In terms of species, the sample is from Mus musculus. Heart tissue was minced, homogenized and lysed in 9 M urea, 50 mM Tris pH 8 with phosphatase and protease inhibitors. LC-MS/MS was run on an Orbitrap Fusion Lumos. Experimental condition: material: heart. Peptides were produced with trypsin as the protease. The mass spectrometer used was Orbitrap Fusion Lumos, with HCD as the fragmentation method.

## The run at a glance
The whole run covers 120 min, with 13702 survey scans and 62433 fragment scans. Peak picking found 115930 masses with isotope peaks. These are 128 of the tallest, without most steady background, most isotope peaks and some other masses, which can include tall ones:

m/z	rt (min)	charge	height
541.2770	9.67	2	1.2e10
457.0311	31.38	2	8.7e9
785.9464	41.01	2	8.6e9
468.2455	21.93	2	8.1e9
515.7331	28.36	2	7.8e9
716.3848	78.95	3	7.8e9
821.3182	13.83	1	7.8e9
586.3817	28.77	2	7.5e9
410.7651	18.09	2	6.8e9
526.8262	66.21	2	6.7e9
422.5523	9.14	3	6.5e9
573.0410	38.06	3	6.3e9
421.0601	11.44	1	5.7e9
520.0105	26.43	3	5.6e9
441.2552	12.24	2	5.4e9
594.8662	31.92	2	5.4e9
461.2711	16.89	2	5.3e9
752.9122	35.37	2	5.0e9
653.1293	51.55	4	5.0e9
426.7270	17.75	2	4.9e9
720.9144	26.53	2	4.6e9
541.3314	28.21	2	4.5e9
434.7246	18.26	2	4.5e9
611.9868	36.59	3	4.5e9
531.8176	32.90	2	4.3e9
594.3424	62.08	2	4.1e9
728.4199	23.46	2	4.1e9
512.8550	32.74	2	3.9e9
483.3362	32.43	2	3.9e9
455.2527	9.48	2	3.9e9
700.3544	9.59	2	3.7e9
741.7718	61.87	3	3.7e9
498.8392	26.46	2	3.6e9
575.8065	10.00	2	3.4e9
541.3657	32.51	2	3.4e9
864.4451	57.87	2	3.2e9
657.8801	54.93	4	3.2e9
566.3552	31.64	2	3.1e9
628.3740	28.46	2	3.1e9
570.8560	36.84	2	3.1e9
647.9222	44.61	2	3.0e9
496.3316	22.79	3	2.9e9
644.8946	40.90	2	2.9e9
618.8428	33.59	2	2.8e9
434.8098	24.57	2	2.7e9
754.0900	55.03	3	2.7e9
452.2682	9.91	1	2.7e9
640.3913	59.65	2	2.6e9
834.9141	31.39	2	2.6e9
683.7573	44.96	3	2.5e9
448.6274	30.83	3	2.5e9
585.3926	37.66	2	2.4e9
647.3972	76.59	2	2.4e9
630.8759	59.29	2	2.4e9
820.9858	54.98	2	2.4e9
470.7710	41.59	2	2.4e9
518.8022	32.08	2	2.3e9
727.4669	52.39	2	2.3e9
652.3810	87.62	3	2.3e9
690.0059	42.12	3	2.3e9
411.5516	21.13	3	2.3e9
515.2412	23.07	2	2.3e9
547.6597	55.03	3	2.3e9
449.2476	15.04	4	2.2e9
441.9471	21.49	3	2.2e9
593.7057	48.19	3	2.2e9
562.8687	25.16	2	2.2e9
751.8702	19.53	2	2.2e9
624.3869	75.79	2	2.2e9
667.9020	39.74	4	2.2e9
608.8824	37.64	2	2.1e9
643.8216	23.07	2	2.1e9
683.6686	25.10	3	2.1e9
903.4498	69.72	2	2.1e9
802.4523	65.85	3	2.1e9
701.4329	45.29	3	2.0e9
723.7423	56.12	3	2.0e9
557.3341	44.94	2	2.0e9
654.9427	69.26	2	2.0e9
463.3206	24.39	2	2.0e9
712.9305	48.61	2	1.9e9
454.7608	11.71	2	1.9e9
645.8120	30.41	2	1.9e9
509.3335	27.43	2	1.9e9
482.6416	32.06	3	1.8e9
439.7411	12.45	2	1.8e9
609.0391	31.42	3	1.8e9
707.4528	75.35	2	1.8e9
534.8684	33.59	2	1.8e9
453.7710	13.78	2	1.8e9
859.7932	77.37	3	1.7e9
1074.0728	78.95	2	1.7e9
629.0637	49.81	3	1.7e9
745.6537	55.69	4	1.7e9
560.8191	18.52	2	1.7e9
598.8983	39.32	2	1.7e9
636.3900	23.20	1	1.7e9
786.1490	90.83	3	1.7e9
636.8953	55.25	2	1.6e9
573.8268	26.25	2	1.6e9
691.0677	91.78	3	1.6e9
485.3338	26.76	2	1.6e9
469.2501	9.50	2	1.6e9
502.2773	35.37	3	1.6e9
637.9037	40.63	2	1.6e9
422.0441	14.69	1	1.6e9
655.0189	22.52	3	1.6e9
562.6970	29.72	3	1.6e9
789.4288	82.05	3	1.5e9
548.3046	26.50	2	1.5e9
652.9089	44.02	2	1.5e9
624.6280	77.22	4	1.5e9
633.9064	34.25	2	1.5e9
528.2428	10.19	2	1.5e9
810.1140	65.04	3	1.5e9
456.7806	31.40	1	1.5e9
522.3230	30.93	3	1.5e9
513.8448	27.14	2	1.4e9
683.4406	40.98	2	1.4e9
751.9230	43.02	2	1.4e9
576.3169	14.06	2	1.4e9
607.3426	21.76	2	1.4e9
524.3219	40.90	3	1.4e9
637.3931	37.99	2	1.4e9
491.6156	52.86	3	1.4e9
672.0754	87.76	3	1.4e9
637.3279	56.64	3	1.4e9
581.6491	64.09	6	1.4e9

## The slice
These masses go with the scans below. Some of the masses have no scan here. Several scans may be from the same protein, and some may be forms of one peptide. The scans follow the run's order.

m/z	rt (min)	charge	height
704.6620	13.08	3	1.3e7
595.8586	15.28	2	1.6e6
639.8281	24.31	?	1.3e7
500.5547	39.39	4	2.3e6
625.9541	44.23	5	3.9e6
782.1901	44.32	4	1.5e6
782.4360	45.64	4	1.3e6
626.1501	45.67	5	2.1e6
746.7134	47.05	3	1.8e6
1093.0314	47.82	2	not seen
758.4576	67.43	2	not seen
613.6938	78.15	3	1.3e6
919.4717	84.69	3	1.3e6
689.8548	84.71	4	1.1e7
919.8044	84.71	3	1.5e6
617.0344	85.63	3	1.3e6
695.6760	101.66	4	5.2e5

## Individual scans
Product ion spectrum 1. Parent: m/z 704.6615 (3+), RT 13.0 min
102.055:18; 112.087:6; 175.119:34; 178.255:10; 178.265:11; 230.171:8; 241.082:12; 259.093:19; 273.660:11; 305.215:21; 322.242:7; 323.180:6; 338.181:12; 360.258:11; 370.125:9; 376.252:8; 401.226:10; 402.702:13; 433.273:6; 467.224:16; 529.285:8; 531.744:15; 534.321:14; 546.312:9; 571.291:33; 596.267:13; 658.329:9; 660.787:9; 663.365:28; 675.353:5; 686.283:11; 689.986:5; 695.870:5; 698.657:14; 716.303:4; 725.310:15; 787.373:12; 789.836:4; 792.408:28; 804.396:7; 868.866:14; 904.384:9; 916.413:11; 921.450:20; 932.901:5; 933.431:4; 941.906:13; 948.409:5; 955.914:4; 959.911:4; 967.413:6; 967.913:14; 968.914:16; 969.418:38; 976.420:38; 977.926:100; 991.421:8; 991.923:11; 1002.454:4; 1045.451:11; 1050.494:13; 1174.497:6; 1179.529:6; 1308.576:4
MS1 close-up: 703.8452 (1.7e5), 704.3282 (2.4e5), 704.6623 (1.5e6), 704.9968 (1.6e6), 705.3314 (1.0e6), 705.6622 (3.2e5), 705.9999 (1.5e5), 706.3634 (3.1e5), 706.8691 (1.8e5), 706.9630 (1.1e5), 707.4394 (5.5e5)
Interpretation: (+304.21)-AGTEEEEEEEEQSRR
ID confidence: almost certain
From: Proteasome assembly chaperone 1 (Psmg1, Q9JK23)
Assigned peaks: 175.119 [y1] | 546.312 [y4] | 273.660 [y4^2] | 675.353 [y5] | 338.181 [y5^2] | 804.396 [y6] | 402.702 [y6^2] | 933.431 [y7] | 467.224 [y7^2] | 531.744 [y8^2] | 596.267 [y9^2] | 660.787 [y10^2] | 725.310 [y11^2] | 789.836 [y12^2] | 868.866 [y14^2] | 376.252 [b1] | 433.273 [b2] | 534.321 [b3] | 663.365 [b4] | 792.408 [b5] | 921.450 [b6] | 1050.494 [b7] | 1179.529 [b8] | 1308.576 [b9] | 401.226 [y3-NH3] | 529.285 [y4-NH3] | 658.329 [y5-NH3] | 787.373 [y6-NH3] | 916.413 [y7-NH3] | 1045.451 [y8-NH3] | 1174.497 [y9-NH3] | 716.303 [y11-H2O^2] | 698.657 [precursor-H2O^3] | 241.082 [internal EE-H2O] | 259.093 [internal EE] | 102.055 [immonium E] | 112.087 [immonium R-NH3] | 305.215 [cleaved tag]

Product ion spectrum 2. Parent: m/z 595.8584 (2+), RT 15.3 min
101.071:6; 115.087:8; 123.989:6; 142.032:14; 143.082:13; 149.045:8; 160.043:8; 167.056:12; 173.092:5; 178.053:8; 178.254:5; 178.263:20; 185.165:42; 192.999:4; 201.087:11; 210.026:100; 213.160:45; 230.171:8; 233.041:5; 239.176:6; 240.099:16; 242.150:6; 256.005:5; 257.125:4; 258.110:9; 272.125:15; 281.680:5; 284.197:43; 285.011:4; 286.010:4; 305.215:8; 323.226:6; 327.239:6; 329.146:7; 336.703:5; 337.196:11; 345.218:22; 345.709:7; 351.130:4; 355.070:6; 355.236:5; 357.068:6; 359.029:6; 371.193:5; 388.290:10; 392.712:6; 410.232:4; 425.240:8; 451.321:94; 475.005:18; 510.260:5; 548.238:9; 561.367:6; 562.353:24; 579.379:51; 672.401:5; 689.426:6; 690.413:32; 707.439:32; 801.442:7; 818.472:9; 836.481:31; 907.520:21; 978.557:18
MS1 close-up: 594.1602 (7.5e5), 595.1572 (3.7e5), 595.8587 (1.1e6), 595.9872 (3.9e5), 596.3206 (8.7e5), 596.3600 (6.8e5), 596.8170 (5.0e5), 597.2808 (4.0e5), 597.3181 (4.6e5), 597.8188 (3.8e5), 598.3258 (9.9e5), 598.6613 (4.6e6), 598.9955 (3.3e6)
Interpretation: LVAAEQQK(+304.21)
ID confidence: almost certain
From: Mitochondrial import inner membrane translocase subunit Tim8 B (Timm8b, P62077)
Assigned peaks: 451.321 [y1] | 579.379 [y2] | 707.439 [y3] | 836.481 [y4] | 907.520 [y5] | 978.557 [y6] | 213.160 [b2] | 284.197 [b3] | 355.236 [b4] | 561.367 [y2-H2O] | 562.353 [y2-NH3] | 689.426 [y3-H2O] | 690.413 [y3-NH3] | 818.472 [y4-H2O] | 410.232 [y4-NH3^2] | 185.165 [a2] | 327.239 [a4] | 115.087 [internal AA-CO] | 143.082 [internal AA] | 173.092 [internal AE-CO] | 201.087 [internal AE] | 240.099 [internal EQ-H2O] | 242.150 [internal VAA] | 257.125 [internal QQ] | 258.110 [internal EQ] | 272.125 [internal AAE] | 329.146 [internal AEQ] | 371.193 [internal VAAE] | 101.071 [immonium Q] | 305.215 [cleaved tag]

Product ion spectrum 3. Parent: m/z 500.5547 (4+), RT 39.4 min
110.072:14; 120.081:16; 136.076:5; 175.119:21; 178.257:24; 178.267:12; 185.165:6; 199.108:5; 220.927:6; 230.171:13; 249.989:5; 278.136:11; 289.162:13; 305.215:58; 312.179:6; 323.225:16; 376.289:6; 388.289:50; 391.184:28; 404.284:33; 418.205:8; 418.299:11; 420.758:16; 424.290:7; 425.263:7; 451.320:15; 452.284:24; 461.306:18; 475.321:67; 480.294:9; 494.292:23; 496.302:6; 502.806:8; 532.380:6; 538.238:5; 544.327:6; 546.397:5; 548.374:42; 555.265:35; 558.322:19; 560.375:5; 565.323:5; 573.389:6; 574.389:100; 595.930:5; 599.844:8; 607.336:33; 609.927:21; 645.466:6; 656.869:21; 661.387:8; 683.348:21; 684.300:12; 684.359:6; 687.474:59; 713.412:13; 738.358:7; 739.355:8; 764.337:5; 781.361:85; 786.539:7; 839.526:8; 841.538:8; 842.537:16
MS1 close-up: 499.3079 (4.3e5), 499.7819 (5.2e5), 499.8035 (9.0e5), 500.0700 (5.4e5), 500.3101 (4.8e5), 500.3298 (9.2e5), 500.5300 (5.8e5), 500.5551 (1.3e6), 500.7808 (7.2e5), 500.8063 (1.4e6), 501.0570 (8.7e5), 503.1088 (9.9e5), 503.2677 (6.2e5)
Interpretation: (+304.21)-VAVLVK(+304.21)PEHENR
ID confidence: almost certain
From: Phosphatidylinositol 3,4,5-trisphosphate 5-phosphatase 2 (Inppl1, Q6P549)
Assigned peaks: 175.119 [y1] | 289.162 [y2] | 418.205 [y3] | 555.265 [y4] | 278.136 [y4^2] | 781.361 [y6] | 391.184 [y6^2] | 607.336 [y7^2] | 656.869 [y8^2] | 713.412 [y9^2] | 404.284 [b1] | 475.321 [b2] | 574.389 [b3] | 687.474 [b4] | 786.539 [b5] | 609.927 [b6^2] | 538.238 [y4-NH3] | 764.337 [y6-NH3] | 376.289 [a1] | 546.397 [a3] | 496.302 [precursor-NH3^4] | 532.380 [internal VK(+304.21)] | 645.466 [internal LVK(+304.21)] | 110.072 [immonium H] | 305.215 [cleaved tag]

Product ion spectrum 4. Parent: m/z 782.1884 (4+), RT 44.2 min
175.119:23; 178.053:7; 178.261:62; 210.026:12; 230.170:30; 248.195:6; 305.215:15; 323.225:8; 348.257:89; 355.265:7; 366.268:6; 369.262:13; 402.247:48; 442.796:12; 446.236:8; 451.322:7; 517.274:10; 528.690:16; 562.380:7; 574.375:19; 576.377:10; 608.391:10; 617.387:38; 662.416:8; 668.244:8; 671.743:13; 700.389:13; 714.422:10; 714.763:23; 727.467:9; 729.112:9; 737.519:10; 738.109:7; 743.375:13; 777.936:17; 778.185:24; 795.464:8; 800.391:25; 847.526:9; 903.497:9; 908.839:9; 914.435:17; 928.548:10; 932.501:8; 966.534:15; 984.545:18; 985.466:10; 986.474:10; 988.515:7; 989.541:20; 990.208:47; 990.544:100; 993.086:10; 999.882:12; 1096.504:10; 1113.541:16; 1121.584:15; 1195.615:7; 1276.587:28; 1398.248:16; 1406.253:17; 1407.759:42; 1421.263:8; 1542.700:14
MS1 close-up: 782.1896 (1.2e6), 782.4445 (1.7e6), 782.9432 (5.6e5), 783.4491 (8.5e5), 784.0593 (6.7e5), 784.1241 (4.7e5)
Interpretation: (+304.21)-K(+304.21)FPGIK(+304.21)HEYQANGPEDLNR
ID confidence: almost certain
From: Destrin (Dstn, Q9R0P5)
Assigned peaks: 175.119 [y1] | 402.247 [y3] | 517.274 [y4] | 743.375 [y6] | 800.391 [y7] | 914.435 [y8] | 985.466 [y9] | 1113.541 [y10] | 1276.587 [y11] | 1542.700 [y13] | 1121.584 [y17^2] | 737.519 [b1] | 369.262 [b1^2] | 442.796 [b2^2] | 576.377 [b5^2] | 528.690 [b6^3] | 574.375 [b7^3] | 617.387 [b8^3] | 671.743 [b9^3] | 714.422 [b10^3] | 738.109 [b11^3] | 908.839 [b16^3] | 984.545 [b18^3] | 1096.504 [y10-NH3] | 777.936 [precursor-NH3^4] | 305.215 [cleaved tag] | 714.763 [b10^3 M+1] | 778.185 [precursor-NH3^4 M+1] | 986.474 [y9 M+1]

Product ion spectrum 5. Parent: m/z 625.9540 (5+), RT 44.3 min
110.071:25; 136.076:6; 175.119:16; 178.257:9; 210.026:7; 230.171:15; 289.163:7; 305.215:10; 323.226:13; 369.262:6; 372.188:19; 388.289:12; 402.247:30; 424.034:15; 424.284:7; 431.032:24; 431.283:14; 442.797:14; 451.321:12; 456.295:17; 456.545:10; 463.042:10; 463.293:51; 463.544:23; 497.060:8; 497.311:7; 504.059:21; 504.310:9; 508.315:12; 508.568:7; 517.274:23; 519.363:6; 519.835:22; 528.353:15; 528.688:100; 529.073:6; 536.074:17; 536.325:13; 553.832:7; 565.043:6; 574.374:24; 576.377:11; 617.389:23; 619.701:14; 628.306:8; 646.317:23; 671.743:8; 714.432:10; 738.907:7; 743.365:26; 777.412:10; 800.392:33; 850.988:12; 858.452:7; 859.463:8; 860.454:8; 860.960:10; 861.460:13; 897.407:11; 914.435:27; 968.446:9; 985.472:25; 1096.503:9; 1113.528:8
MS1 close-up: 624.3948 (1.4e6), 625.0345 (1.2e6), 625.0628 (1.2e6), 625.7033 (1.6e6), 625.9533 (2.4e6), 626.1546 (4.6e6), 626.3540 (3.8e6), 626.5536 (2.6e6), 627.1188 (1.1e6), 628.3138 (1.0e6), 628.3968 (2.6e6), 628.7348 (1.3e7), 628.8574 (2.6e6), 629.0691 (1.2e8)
Same neutral mass as scan 4, in a different charge state and at about the same time. Recurring here: that scan's y1, y3, y4, y6, y7, y8, y9 and y10.
Interpretation: (+304.21)-K(+304.21)FPGIK(+304.21)HEYQANGPEDLNR
ID confidence: almost certain
From: Destrin (Dstn, Q9R0P5)
Assigned peaks: 175.119 [y1] | 289.163 [y2] | 402.247 [y3] | 517.274 [y4] | 646.317 [y5] | 743.365 [y6] | 372.188 [y6^2] | 800.392 [y7] | 914.435 [y8] | 985.472 [y9] | 1113.528 [y10] | 369.262 [b1^2] | 442.797 [b2^2] | 519.835 [b4^2] | 576.377 [b5^2] | 528.688 [b6^3] | 574.374 [b7^3] | 617.389 [b8^3] | 671.743 [b9^3] | 714.432 [b10^3] | 628.306 [y5-H2O] | 897.407 [y8-NH3] | 968.446 [y9-NH3] | 1096.503 [y10-NH3] | 110.071 [immonium H] | 136.076 [immonium Y] | 305.215 [cleaved tag]

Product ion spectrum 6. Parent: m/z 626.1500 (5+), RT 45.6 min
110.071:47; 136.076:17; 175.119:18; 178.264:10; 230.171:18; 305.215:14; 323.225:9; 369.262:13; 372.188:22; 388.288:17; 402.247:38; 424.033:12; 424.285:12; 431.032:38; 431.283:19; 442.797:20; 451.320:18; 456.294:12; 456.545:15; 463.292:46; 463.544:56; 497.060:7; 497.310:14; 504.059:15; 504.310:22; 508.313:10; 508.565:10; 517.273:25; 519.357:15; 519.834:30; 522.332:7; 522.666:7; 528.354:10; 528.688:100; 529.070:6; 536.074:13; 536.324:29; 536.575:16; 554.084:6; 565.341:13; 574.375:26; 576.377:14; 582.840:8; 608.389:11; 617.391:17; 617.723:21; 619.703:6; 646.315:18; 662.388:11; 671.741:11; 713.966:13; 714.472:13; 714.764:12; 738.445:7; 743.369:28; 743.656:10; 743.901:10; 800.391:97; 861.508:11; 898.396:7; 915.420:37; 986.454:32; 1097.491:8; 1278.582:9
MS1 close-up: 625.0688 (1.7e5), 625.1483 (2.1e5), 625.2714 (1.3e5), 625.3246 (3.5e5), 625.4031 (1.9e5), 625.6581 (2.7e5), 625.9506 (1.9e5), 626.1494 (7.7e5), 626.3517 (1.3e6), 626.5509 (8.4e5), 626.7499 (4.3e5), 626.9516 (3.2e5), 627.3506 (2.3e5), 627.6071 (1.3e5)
Relative to scan 5, this peptide measures about 0.98 Da heavier. Shared peaks include scan 5's b9^3, y1, y3, y4, y5, y6, y6^2 and y7. Moved by the same mass: that scan's y8 to 915.420, y9 to 986.454.
Interpretation: (+304.21)-K(+304.21)FPGIK(+304.21)HEYQAN(+0.98)GPEDLNR
ID confidence: almost certain
From: Destrin (Dstn, Q9R0P5)
Assigned peaks: 175.119 [y1] | 402.247 [y3] | 517.273 [y4] | 646.315 [y5] | 743.369 [y6] | 372.188 [y6^2] | 800.391 [y7] | 915.420 [y8] | 986.454 [y9] | 369.262 [b1^2] | 442.797 [b2^2] | 519.834 [b4^2] | 576.377 [b5^2] | 528.688 [b6^3] | 574.375 [b7^3] | 617.391 [b8^3] | 671.741 [b9^3] | 898.396 [y8-NH3] | 1097.491 [y10-NH3] | 110.071 [immonium H] | 136.076 [immonium Y] | 305.215 [cleaved tag] | 617.723 [b8^3 M+1]

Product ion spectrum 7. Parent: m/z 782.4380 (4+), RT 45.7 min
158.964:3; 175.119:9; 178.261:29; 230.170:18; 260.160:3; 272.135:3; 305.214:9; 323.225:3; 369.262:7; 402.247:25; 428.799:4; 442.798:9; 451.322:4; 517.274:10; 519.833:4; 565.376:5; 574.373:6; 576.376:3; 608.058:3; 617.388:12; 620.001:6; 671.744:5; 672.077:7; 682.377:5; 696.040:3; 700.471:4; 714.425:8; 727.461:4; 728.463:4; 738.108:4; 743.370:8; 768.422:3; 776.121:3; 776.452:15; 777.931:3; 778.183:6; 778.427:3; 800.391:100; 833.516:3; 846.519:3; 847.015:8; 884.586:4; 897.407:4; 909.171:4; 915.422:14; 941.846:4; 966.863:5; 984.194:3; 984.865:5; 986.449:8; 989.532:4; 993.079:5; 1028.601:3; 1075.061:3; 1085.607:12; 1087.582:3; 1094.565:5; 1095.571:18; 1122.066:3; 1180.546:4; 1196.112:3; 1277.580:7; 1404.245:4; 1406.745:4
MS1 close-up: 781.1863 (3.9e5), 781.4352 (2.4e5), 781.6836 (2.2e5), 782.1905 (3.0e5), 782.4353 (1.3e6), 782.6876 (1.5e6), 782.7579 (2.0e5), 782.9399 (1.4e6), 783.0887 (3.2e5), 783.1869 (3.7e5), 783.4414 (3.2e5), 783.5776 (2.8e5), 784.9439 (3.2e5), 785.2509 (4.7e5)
The same neutral mass as scan 6, in a different charge state and at about the same time. Recurring here: scan 6's b9^3, y1, y3, y4, y6, y7, y8 and y9.
Interpretation: (+304.21)-K(+304.21)FPGIK(+304.21)HEYQAN(+0.98)GPEDLNR
ID confidence: almost certain
From: Destrin (Dstn, Q9R0P5)
Assigned peaks: 175.119 [y1] | 402.247 [y3] | 517.274 [y4] | 743.370 [y6] | 800.391 [y7] | 915.422 [y8] | 986.449 [y9] | 1277.580 [y11] | 1122.066 [y17^2] | 369.262 [b1^2] | 884.586 [b2] | 442.798 [b2^2] | 519.833 [b4^2] | 576.376 [b5^2] | 574.373 [b7^3] | 617.388 [b8^3] | 671.744 [b9^3] | 714.425 [b10^3] | 738.108 [b11^3] | 776.452 [b12^3] | 909.171 [b16^3] | 984.865 [b18^3] | 272.135 [y2-NH3] | 897.407 [y8-H2O] | 777.931 [precursor-H2O^4] | 778.183 [precursor-NH3^4] | 700.471 [internal PGIK(+304.21)] | 305.214 [cleaved tag] | 672.077 [b9^3 M+1] | 778.427 [precursor-NH3^4 M+1]

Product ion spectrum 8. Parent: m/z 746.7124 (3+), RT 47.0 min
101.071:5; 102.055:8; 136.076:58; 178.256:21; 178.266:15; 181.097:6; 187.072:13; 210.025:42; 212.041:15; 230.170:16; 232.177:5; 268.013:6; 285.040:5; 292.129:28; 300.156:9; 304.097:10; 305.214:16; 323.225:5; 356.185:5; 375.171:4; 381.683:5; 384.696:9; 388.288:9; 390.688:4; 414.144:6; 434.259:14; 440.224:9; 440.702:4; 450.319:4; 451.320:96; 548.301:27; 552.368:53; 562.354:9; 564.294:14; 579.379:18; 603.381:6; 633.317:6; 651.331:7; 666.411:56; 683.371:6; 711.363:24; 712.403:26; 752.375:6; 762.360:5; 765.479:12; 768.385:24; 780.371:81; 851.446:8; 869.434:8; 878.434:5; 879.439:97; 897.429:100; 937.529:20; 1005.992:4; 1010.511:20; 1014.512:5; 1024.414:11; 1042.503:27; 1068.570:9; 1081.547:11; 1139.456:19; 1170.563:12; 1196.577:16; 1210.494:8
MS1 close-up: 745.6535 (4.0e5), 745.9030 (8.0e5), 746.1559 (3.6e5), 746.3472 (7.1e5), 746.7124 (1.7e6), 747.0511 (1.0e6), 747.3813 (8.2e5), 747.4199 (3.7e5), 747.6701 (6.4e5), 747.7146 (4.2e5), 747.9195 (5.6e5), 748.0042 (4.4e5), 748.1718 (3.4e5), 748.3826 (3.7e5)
Interpretation: (+304.21)-SGDSEVYQMGDVSQK(+304.21)
ID confidence: almost certain
From: Single-stranded DNA-binding protein, mitochondrial (Ssbp1, Q9CYR0)
Assigned peaks: 451.320 [y1] | 579.379 [y2] | 666.411 [y3] | 765.479 [y4] | 937.529 [y6] | 1068.570 [y7] | 564.294 [b3] | 651.331 [b4] | 780.371 [b5] | 879.439 [b6] | 1042.503 [b7] | 1170.563 [b8] | 562.354 [y2-NH3] | 633.317 [b4-H2O] | 762.360 [b5-H2O] | 752.375 [a5] | 851.446 [a6] | 1014.512 [a7] | 292.129 [internal YQ] | 304.097 [internal MGD] | 101.071 [immonium Q] | 102.055 [immonium E] | 136.076 [immonium Y] | 305.214 [cleaved tag]

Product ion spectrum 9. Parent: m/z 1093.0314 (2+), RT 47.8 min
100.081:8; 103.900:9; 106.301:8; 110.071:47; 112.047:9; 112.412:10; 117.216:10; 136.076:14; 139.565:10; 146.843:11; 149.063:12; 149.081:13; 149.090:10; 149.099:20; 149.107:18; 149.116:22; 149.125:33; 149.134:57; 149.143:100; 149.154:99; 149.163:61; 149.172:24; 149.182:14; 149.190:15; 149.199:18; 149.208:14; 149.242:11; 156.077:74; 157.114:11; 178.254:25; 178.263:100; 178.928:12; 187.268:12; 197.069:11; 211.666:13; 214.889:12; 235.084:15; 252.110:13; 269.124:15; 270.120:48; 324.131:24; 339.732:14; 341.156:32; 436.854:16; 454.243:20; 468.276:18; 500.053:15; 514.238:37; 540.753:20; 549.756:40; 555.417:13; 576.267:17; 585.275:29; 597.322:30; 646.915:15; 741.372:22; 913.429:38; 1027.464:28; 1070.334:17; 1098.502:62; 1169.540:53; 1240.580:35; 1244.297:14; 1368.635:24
Interpretation: (+304.21)-YEGSGDGGAAAQSLYIANH
ID confidence: almost certain
From: Fructose-bisphosphate aldolase C (Aldoc, P05063)
Assigned peaks: 156.077 [y1] | 270.120 [y2] | 341.156 [y3] | 454.243 [y4] | 468.276 [b1] | 597.322 [b2] | 741.372 [b4] | 913.429 [b6] | 1027.464 [b8] | 1098.502 [b9] | 1169.540 [b10] | 1240.580 [b11] | 1368.635 [b12] | 252.110 [y2-H2O] | 324.131 [y3-NH3] | 110.071 [immonium H] | 136.076 [immonium Y]

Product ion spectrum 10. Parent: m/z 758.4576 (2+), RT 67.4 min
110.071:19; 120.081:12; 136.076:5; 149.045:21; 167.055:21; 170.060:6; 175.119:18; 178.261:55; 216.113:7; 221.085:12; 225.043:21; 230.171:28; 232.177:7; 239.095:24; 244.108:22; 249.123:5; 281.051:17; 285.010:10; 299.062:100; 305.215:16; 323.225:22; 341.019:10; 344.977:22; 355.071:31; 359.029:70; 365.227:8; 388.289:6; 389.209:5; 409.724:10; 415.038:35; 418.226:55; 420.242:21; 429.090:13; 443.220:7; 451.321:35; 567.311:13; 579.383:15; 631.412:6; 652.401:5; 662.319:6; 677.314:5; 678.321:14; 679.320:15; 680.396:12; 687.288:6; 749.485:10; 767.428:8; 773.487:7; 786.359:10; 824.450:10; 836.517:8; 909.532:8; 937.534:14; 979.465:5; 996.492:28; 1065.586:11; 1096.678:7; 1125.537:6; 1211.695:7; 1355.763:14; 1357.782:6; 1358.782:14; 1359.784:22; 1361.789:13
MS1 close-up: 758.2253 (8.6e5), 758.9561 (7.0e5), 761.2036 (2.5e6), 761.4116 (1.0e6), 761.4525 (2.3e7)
Interpretation: (+304.21)-DFLSGIQK(+304.21)
ID confidence: almost certain
From: Phosphatidylinositol 3,4,5-trisphosphate 5-phosphatase 2 (Inppl1, Q6P549)
Assigned peaks: 451.321 [y1] | 579.383 [y2] | 749.485 [y4] | 836.517 [y5] | 1096.678 [y7] | 420.242 [b1] | 567.311 [b2] | 680.396 [b3] | 767.428 [b4] | 824.450 [b5] | 937.534 [b6] | 1065.586 [b7] | 652.401 [a3] | 120.081 [immonium F] | 305.215 [cleaved tag]

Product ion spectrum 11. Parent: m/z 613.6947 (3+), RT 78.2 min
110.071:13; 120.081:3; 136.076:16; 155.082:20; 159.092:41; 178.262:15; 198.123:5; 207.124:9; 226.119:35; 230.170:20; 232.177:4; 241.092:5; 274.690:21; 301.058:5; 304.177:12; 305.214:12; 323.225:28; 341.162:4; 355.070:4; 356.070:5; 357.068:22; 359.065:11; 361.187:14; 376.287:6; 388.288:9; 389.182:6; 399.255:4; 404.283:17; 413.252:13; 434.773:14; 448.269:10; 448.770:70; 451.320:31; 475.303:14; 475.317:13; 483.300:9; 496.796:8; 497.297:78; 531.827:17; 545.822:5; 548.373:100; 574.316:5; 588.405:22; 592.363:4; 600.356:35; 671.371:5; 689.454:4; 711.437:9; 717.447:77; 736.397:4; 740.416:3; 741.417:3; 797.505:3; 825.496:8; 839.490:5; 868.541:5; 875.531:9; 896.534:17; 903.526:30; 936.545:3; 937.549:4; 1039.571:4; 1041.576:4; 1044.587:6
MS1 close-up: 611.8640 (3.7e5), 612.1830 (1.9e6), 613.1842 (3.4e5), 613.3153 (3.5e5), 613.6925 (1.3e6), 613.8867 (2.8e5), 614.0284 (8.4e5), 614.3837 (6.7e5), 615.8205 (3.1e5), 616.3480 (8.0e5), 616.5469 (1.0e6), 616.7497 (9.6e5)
Interpretation: (+304.21)-VAIEWPGAYPK(+304.21)
ID confidence: almost certain
From: Engulfment and cell motility protein 1 (Elmo1, Q8BPU7)
Assigned peaks: 451.320 [y1] | 548.373 [y2] | 274.690 [y2^2] | 711.437 [y3] | 839.490 [y5] | 936.545 [y6] | 404.283 [b1] | 475.317 [b2] | 588.405 [b3] | 717.447 [b4] | 903.526 [b5] | 376.287 [a1] | 689.454 [a4] | 875.531 [a5] | 226.119 [internal PGA] | 341.162 [internal WPG] | 389.182 [internal PGAY] | 136.076 [immonium Y] | 159.092 [immonium W] | 305.214 [cleaved tag] | 937.549 [y6 M+1]

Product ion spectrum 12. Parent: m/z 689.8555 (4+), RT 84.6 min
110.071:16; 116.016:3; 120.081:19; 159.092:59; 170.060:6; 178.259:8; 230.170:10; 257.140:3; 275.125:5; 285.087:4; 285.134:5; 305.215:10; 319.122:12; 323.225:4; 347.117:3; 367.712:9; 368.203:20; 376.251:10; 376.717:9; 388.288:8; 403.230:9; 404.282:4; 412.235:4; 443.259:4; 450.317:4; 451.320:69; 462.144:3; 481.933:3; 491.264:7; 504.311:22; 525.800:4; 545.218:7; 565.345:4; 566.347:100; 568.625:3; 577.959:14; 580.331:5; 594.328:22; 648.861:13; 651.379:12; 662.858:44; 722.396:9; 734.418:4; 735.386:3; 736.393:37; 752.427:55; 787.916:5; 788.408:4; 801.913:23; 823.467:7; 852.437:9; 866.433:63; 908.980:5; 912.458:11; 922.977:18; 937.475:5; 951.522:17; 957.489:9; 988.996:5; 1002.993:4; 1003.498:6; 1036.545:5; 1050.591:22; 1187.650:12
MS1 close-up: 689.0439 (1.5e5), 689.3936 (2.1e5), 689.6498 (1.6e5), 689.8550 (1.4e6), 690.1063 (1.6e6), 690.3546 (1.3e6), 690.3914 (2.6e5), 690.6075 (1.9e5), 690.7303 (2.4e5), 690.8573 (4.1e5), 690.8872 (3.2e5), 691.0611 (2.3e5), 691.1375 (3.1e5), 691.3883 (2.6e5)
Interpretation: (+304.21)-AQFTAQVHHFMELC(+57.02)WDK(+304.21)
ID confidence: almost certain
From: Mitochondrial import inner membrane translocase subunit Tim8 B (Timm8b, P62077)
Assigned peaks: 451.320 [y1] | 566.347 [y2] | 376.717 [y3^2] | 912.458 [y4] | 376.251 [b1] | 504.311 [b2] | 651.379 [b3] | 752.427 [b4] | 823.467 [b5] | 951.522 [b6] | 1050.591 [b7] | 1187.650 [b8] | 594.328 [b8^2] | 662.858 [b9^2] | 736.393 [b10^2] | 491.264 [b10^3] | 801.913 [b11^2] | 866.433 [b12^2] | 577.959 [b12^3] | 922.977 [b13^2] | 1002.993 [b14^2] | 367.712 [y3-H2O^2] | 368.203 [y3-NH3^2] | 734.418 [b4-H2O] | 257.140 [internal HF-CO] | 275.125 [internal HH] | 285.134 [internal HF] | 319.122 [internal C(+57.02)W-CO] | 347.117 [internal C(+57.02)W] | 462.144 [internal C(+57.02)WD] | 545.218 [internal HFME] | 110.071 [immonium H] | 120.081 [immonium F] | 159.092 [immonium W] | 305.215 [cleaved tag] | 1003.498 [b14^2 M+1]

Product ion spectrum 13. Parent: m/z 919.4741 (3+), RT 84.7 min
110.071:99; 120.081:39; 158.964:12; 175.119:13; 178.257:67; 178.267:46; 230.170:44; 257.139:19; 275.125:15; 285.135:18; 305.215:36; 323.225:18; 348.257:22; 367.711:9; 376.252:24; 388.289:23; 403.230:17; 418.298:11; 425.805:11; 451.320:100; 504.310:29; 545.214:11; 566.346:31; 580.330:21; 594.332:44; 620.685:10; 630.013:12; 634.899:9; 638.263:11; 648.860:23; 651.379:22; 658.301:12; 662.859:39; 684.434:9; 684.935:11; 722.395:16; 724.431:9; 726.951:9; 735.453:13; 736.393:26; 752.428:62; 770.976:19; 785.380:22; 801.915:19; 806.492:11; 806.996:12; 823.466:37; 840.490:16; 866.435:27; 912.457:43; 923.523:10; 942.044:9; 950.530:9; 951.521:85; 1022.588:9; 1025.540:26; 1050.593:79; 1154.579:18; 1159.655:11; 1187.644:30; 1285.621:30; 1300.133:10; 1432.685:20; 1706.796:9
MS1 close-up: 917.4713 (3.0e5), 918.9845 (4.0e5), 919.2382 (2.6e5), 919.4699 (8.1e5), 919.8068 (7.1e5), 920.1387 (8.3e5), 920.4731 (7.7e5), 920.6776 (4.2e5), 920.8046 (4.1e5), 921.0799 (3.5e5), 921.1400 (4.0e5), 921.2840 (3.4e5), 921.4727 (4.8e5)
The same neutral mass as scan 12, at another charge and at about the same time. The peaks in common include that scan's b8^2, b9^2, b10^2, b11^2, b12^2, y1, y2 and y4.
Interpretation: (+304.21)-AQFTAQVHHFMELC(+57.02)WDK(+304.21)
ID confidence: almost certain
From: Mitochondrial import inner membrane translocase subunit Tim8 B (Timm8b, P62077)
Assigned peaks: 451.320 [y1] | 566.346 [y2] | 912.457 [y4] | 1025.540 [y5] | 1154.579 [y6] | 1285.621 [y7] | 1432.685 [y8] | 785.380 [y9^2] | 1706.796 [y10] | 376.252 [b1] | 504.310 [b2] | 651.379 [b3] | 752.428 [b4] | 823.466 [b5] | 951.521 [b6] | 1050.593 [b7] | 1187.644 [b8] | 594.332 [b8^2] | 662.859 [b9^2] | 736.393 [b10^2] | 801.915 [b11^2] | 866.435 [b12^2] | 367.711 [y3-H2O^2] | 348.257 [a1] | 724.431 [a4] | 923.523 [a6] | 1159.655 [a8] | 257.139 [internal HF-CO] | 275.125 [internal HH] | 285.135 [internal HF] | 545.214 [internal HFME] | 110.071 [immonium H] | 120.081 [immonium F] | 305.215 [cleaved tag]

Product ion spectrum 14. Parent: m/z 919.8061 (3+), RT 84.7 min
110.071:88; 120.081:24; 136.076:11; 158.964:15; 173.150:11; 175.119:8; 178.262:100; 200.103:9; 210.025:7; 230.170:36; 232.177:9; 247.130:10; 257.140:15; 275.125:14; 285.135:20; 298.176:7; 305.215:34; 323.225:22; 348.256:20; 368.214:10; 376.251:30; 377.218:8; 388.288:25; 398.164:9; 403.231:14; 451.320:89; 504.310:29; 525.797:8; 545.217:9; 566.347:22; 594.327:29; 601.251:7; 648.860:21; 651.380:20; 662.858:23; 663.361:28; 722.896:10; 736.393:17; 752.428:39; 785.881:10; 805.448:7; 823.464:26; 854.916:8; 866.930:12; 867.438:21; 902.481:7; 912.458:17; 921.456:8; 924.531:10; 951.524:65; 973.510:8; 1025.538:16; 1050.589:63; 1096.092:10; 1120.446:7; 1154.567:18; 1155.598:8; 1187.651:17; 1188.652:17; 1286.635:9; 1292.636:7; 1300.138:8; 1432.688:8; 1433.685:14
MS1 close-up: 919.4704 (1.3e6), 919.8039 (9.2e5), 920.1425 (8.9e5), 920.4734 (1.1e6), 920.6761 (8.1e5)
Interpretation: (+304.21)-AQFTAQVHHFMELC(+57.02)WDK(+304.21) selected as M+1
ID confidence: almost certain
From: Mitochondrial import inner membrane translocase subunit Tim8 B (Timm8b, P62077)
Assigned peaks: 451.320 [y1] | 566.347 [y2] | 912.458 [y4] | 1025.538 [y5] | 1432.688 [y8] | 376.251 [b1] | 504.310 [b2] | 651.380 [b3] | 752.428 [b4] | 823.464 [b5] | 951.524 [b6] | 1050.589 [b7] | 1187.651 [b8] | 594.327 [b8^2] | 662.858 [b9^2] | 736.393 [b10^2] | 805.448 [b5-H2O] | 348.256 [a1] | 200.103 [internal AQ] | 247.130 [internal HH-CO] | 257.140 [internal HF-CO] | 275.125 [internal HH] | 285.135 [internal HF] | 545.217 [internal HFME] | 110.071 [immonium H] | 120.081 [immonium F] | 305.215 [cleaved tag] | 663.361 [b9^2 M+1] | 1188.652 [b8 M+1] | 1433.685 [y8 M+1]

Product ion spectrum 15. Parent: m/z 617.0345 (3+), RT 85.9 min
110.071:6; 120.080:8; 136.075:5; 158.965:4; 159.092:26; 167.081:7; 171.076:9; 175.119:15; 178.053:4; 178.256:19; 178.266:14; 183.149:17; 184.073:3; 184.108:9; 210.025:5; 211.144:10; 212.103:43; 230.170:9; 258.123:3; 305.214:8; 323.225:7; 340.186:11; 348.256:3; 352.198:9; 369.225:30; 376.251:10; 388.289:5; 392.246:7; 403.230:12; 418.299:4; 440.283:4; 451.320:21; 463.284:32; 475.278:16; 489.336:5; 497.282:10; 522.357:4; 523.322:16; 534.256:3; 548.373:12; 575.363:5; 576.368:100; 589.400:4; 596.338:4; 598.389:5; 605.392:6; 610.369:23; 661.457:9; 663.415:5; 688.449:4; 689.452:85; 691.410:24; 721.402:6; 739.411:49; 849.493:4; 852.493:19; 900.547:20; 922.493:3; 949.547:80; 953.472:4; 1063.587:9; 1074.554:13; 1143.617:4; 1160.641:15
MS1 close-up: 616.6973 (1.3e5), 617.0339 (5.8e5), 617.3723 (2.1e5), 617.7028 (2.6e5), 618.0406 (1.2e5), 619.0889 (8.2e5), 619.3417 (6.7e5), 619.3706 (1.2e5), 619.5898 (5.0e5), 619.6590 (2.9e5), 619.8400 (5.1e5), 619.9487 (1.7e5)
Interpretation: (+304.21)-SALLPNPLELQPPR
ID confidence: almost certain
From: Phosphatidylinositol 3,4,5-trisphosphate 5-phosphatase 2 (Inppl1, Q6P549)
Assigned peaks: 175.119 [y1] | 369.225 [y3] | 497.282 [y4] | 610.369 [y5] | 739.411 [y6] | 852.493 [y7] | 949.547 [y8] | 475.278 [y8^2] | 1063.587 [y9] | 1160.641 [y10] | 392.246 [b1] | 463.284 [b2] | 576.368 [b3] | 689.452 [b4] | 900.547 [b6] | 352.198 [y3-NH3] | 721.402 [y6-H2O] | 1143.617 [y10-NH3] | 548.373 [a3] | 661.457 [a4] | 183.149 [internal LP-CO] | 184.108 [internal PN-CO] | 211.144 [internal LP] | 212.103 [internal PN] | 340.186 [internal PLE] | 305.214 [cleaved tag]

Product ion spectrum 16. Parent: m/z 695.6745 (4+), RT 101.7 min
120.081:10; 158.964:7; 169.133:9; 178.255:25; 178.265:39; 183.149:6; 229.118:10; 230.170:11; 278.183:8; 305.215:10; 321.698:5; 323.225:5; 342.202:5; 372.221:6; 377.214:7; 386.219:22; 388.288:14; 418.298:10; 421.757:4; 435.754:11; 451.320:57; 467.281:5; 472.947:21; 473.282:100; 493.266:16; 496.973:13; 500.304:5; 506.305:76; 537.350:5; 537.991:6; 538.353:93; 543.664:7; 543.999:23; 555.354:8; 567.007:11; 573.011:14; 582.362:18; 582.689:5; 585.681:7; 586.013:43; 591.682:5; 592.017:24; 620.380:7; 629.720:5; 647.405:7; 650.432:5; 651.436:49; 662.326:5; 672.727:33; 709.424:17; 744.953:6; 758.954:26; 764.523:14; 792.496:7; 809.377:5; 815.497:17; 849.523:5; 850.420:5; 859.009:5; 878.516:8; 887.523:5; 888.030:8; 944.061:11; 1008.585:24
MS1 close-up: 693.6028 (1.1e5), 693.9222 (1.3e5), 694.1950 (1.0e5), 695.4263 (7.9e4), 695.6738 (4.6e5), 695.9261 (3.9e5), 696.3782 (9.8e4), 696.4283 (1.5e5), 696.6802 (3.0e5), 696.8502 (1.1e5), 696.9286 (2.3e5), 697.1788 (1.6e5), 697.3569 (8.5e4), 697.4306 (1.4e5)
Interpretation: (+304.21)-LHSEVDK(+304.21)VLSGLEILSK(+304.21)
ID confidence: almost certain
From: Phosphatidylinositol 3,4,5-trisphosphate 5-phosphatase 2 (Inppl1, Q6P549)
Assigned peaks: 451.320 [y1] | 538.353 [y2] | 651.436 [y3] | 764.523 [y4] | 418.298 [b1] | 555.354 [b2] | 278.183 [b2^2] | 321.698 [b3^2] | 386.219 [b4^2] | 435.754 [b5^2] | 493.266 [b6^2] | 709.424 [b7^2] | 473.282 [b7^3] | 758.954 [b8^2] | 506.305 [b8^3] | 815.497 [b9^2] | 543.999 [b9^3] | 859.009 [b10^2] | 573.011 [b10^3] | 887.523 [b11^2] | 592.017 [b11^3] | 944.061 [b12^2] | 1008.585 [b13^2] | 672.727 [b13^3] | 537.350 [b2-H2O] | 377.214 [b4-H2O^2] | 878.516 [b11-H2O^2] | 229.118 [internal EV] | 647.405 [internal VDK(+304.21)] | 305.215 [cleaved tag] | 888.030 [b11^2 M+1]

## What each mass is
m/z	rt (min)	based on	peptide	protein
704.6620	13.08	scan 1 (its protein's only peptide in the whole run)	(+304.21)-AGTEEEEEEEEQSRR	Psmg1 (rests on one peptide)
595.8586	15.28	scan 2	LVAAEQQK(+304.21)	Timm8b
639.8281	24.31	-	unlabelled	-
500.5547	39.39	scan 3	(+304.21)-VAVLVK(+304.21)PEHENR	Inppl1
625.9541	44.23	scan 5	(+304.21)-K(+304.21)FPGIK(+304.21)HEYQANGPEDLNR	Dstn
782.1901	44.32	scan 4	(+304.21)-K(+304.21)FPGIK(+304.21)HEYQANGPEDLNR	Dstn
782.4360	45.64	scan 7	(+304.21)-K(+304.21)FPGIK(+304.21)HEYQAN(+0.98)GPEDLNR	Dstn
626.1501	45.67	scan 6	(+304.21)-K(+304.21)FPGIK(+304.21)HEYQAN(+0.98)GPEDLNR	Dstn
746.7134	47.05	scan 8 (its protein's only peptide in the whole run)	(+304.21)-SGDSEVYQMGDVSQK(+304.21)	Ssbp1 (rests on one peptide)
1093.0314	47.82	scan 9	(+304.21)-YEGSGDGGAAAQSLYIANH	Aldoc
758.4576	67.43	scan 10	(+304.21)-DFLSGIQK(+304.21)	Inppl1
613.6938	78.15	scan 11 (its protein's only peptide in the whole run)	(+304.21)-VAIEWPGAYPK(+304.21)	Elmo1 (rests on one peptide)
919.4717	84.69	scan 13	(+304.21)-AQFTAQVHHFMELC(+57.02)WDK(+304.21)	Timm8b
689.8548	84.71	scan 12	(+304.21)-AQFTAQVHHFMELC(+57.02)WDK(+304.21)	Timm8b
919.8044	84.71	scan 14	(+304.21)-AQFTAQVHHFMELC(+57.02)WDK(+304.21) selected as M+1	Timm8b
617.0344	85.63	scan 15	(+304.21)-SALLPNPLELQPPR	Inppl1
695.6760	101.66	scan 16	(+304.21)-LHSEVDK(+304.21)VLSGLEILSK(+304.21)	Inppl1

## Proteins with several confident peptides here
- Scans 2, 12, 13 and 14: 2 peptides of Mitochondrial import inner membrane translocase subunit Tim8 B (Timm8b, P62077). These scans cover residues 15-39 of its 83 residues.
- Scans 3, 10, 15 and 16: 4 peptides of Phosphatidylinositol 3,4,5-trisphosphate 5-phosphatase 2 (Inppl1, Q6P549). These scans cover residues 218-234, 273-280, 511-522 and 1143-1156 of its 1257 residues.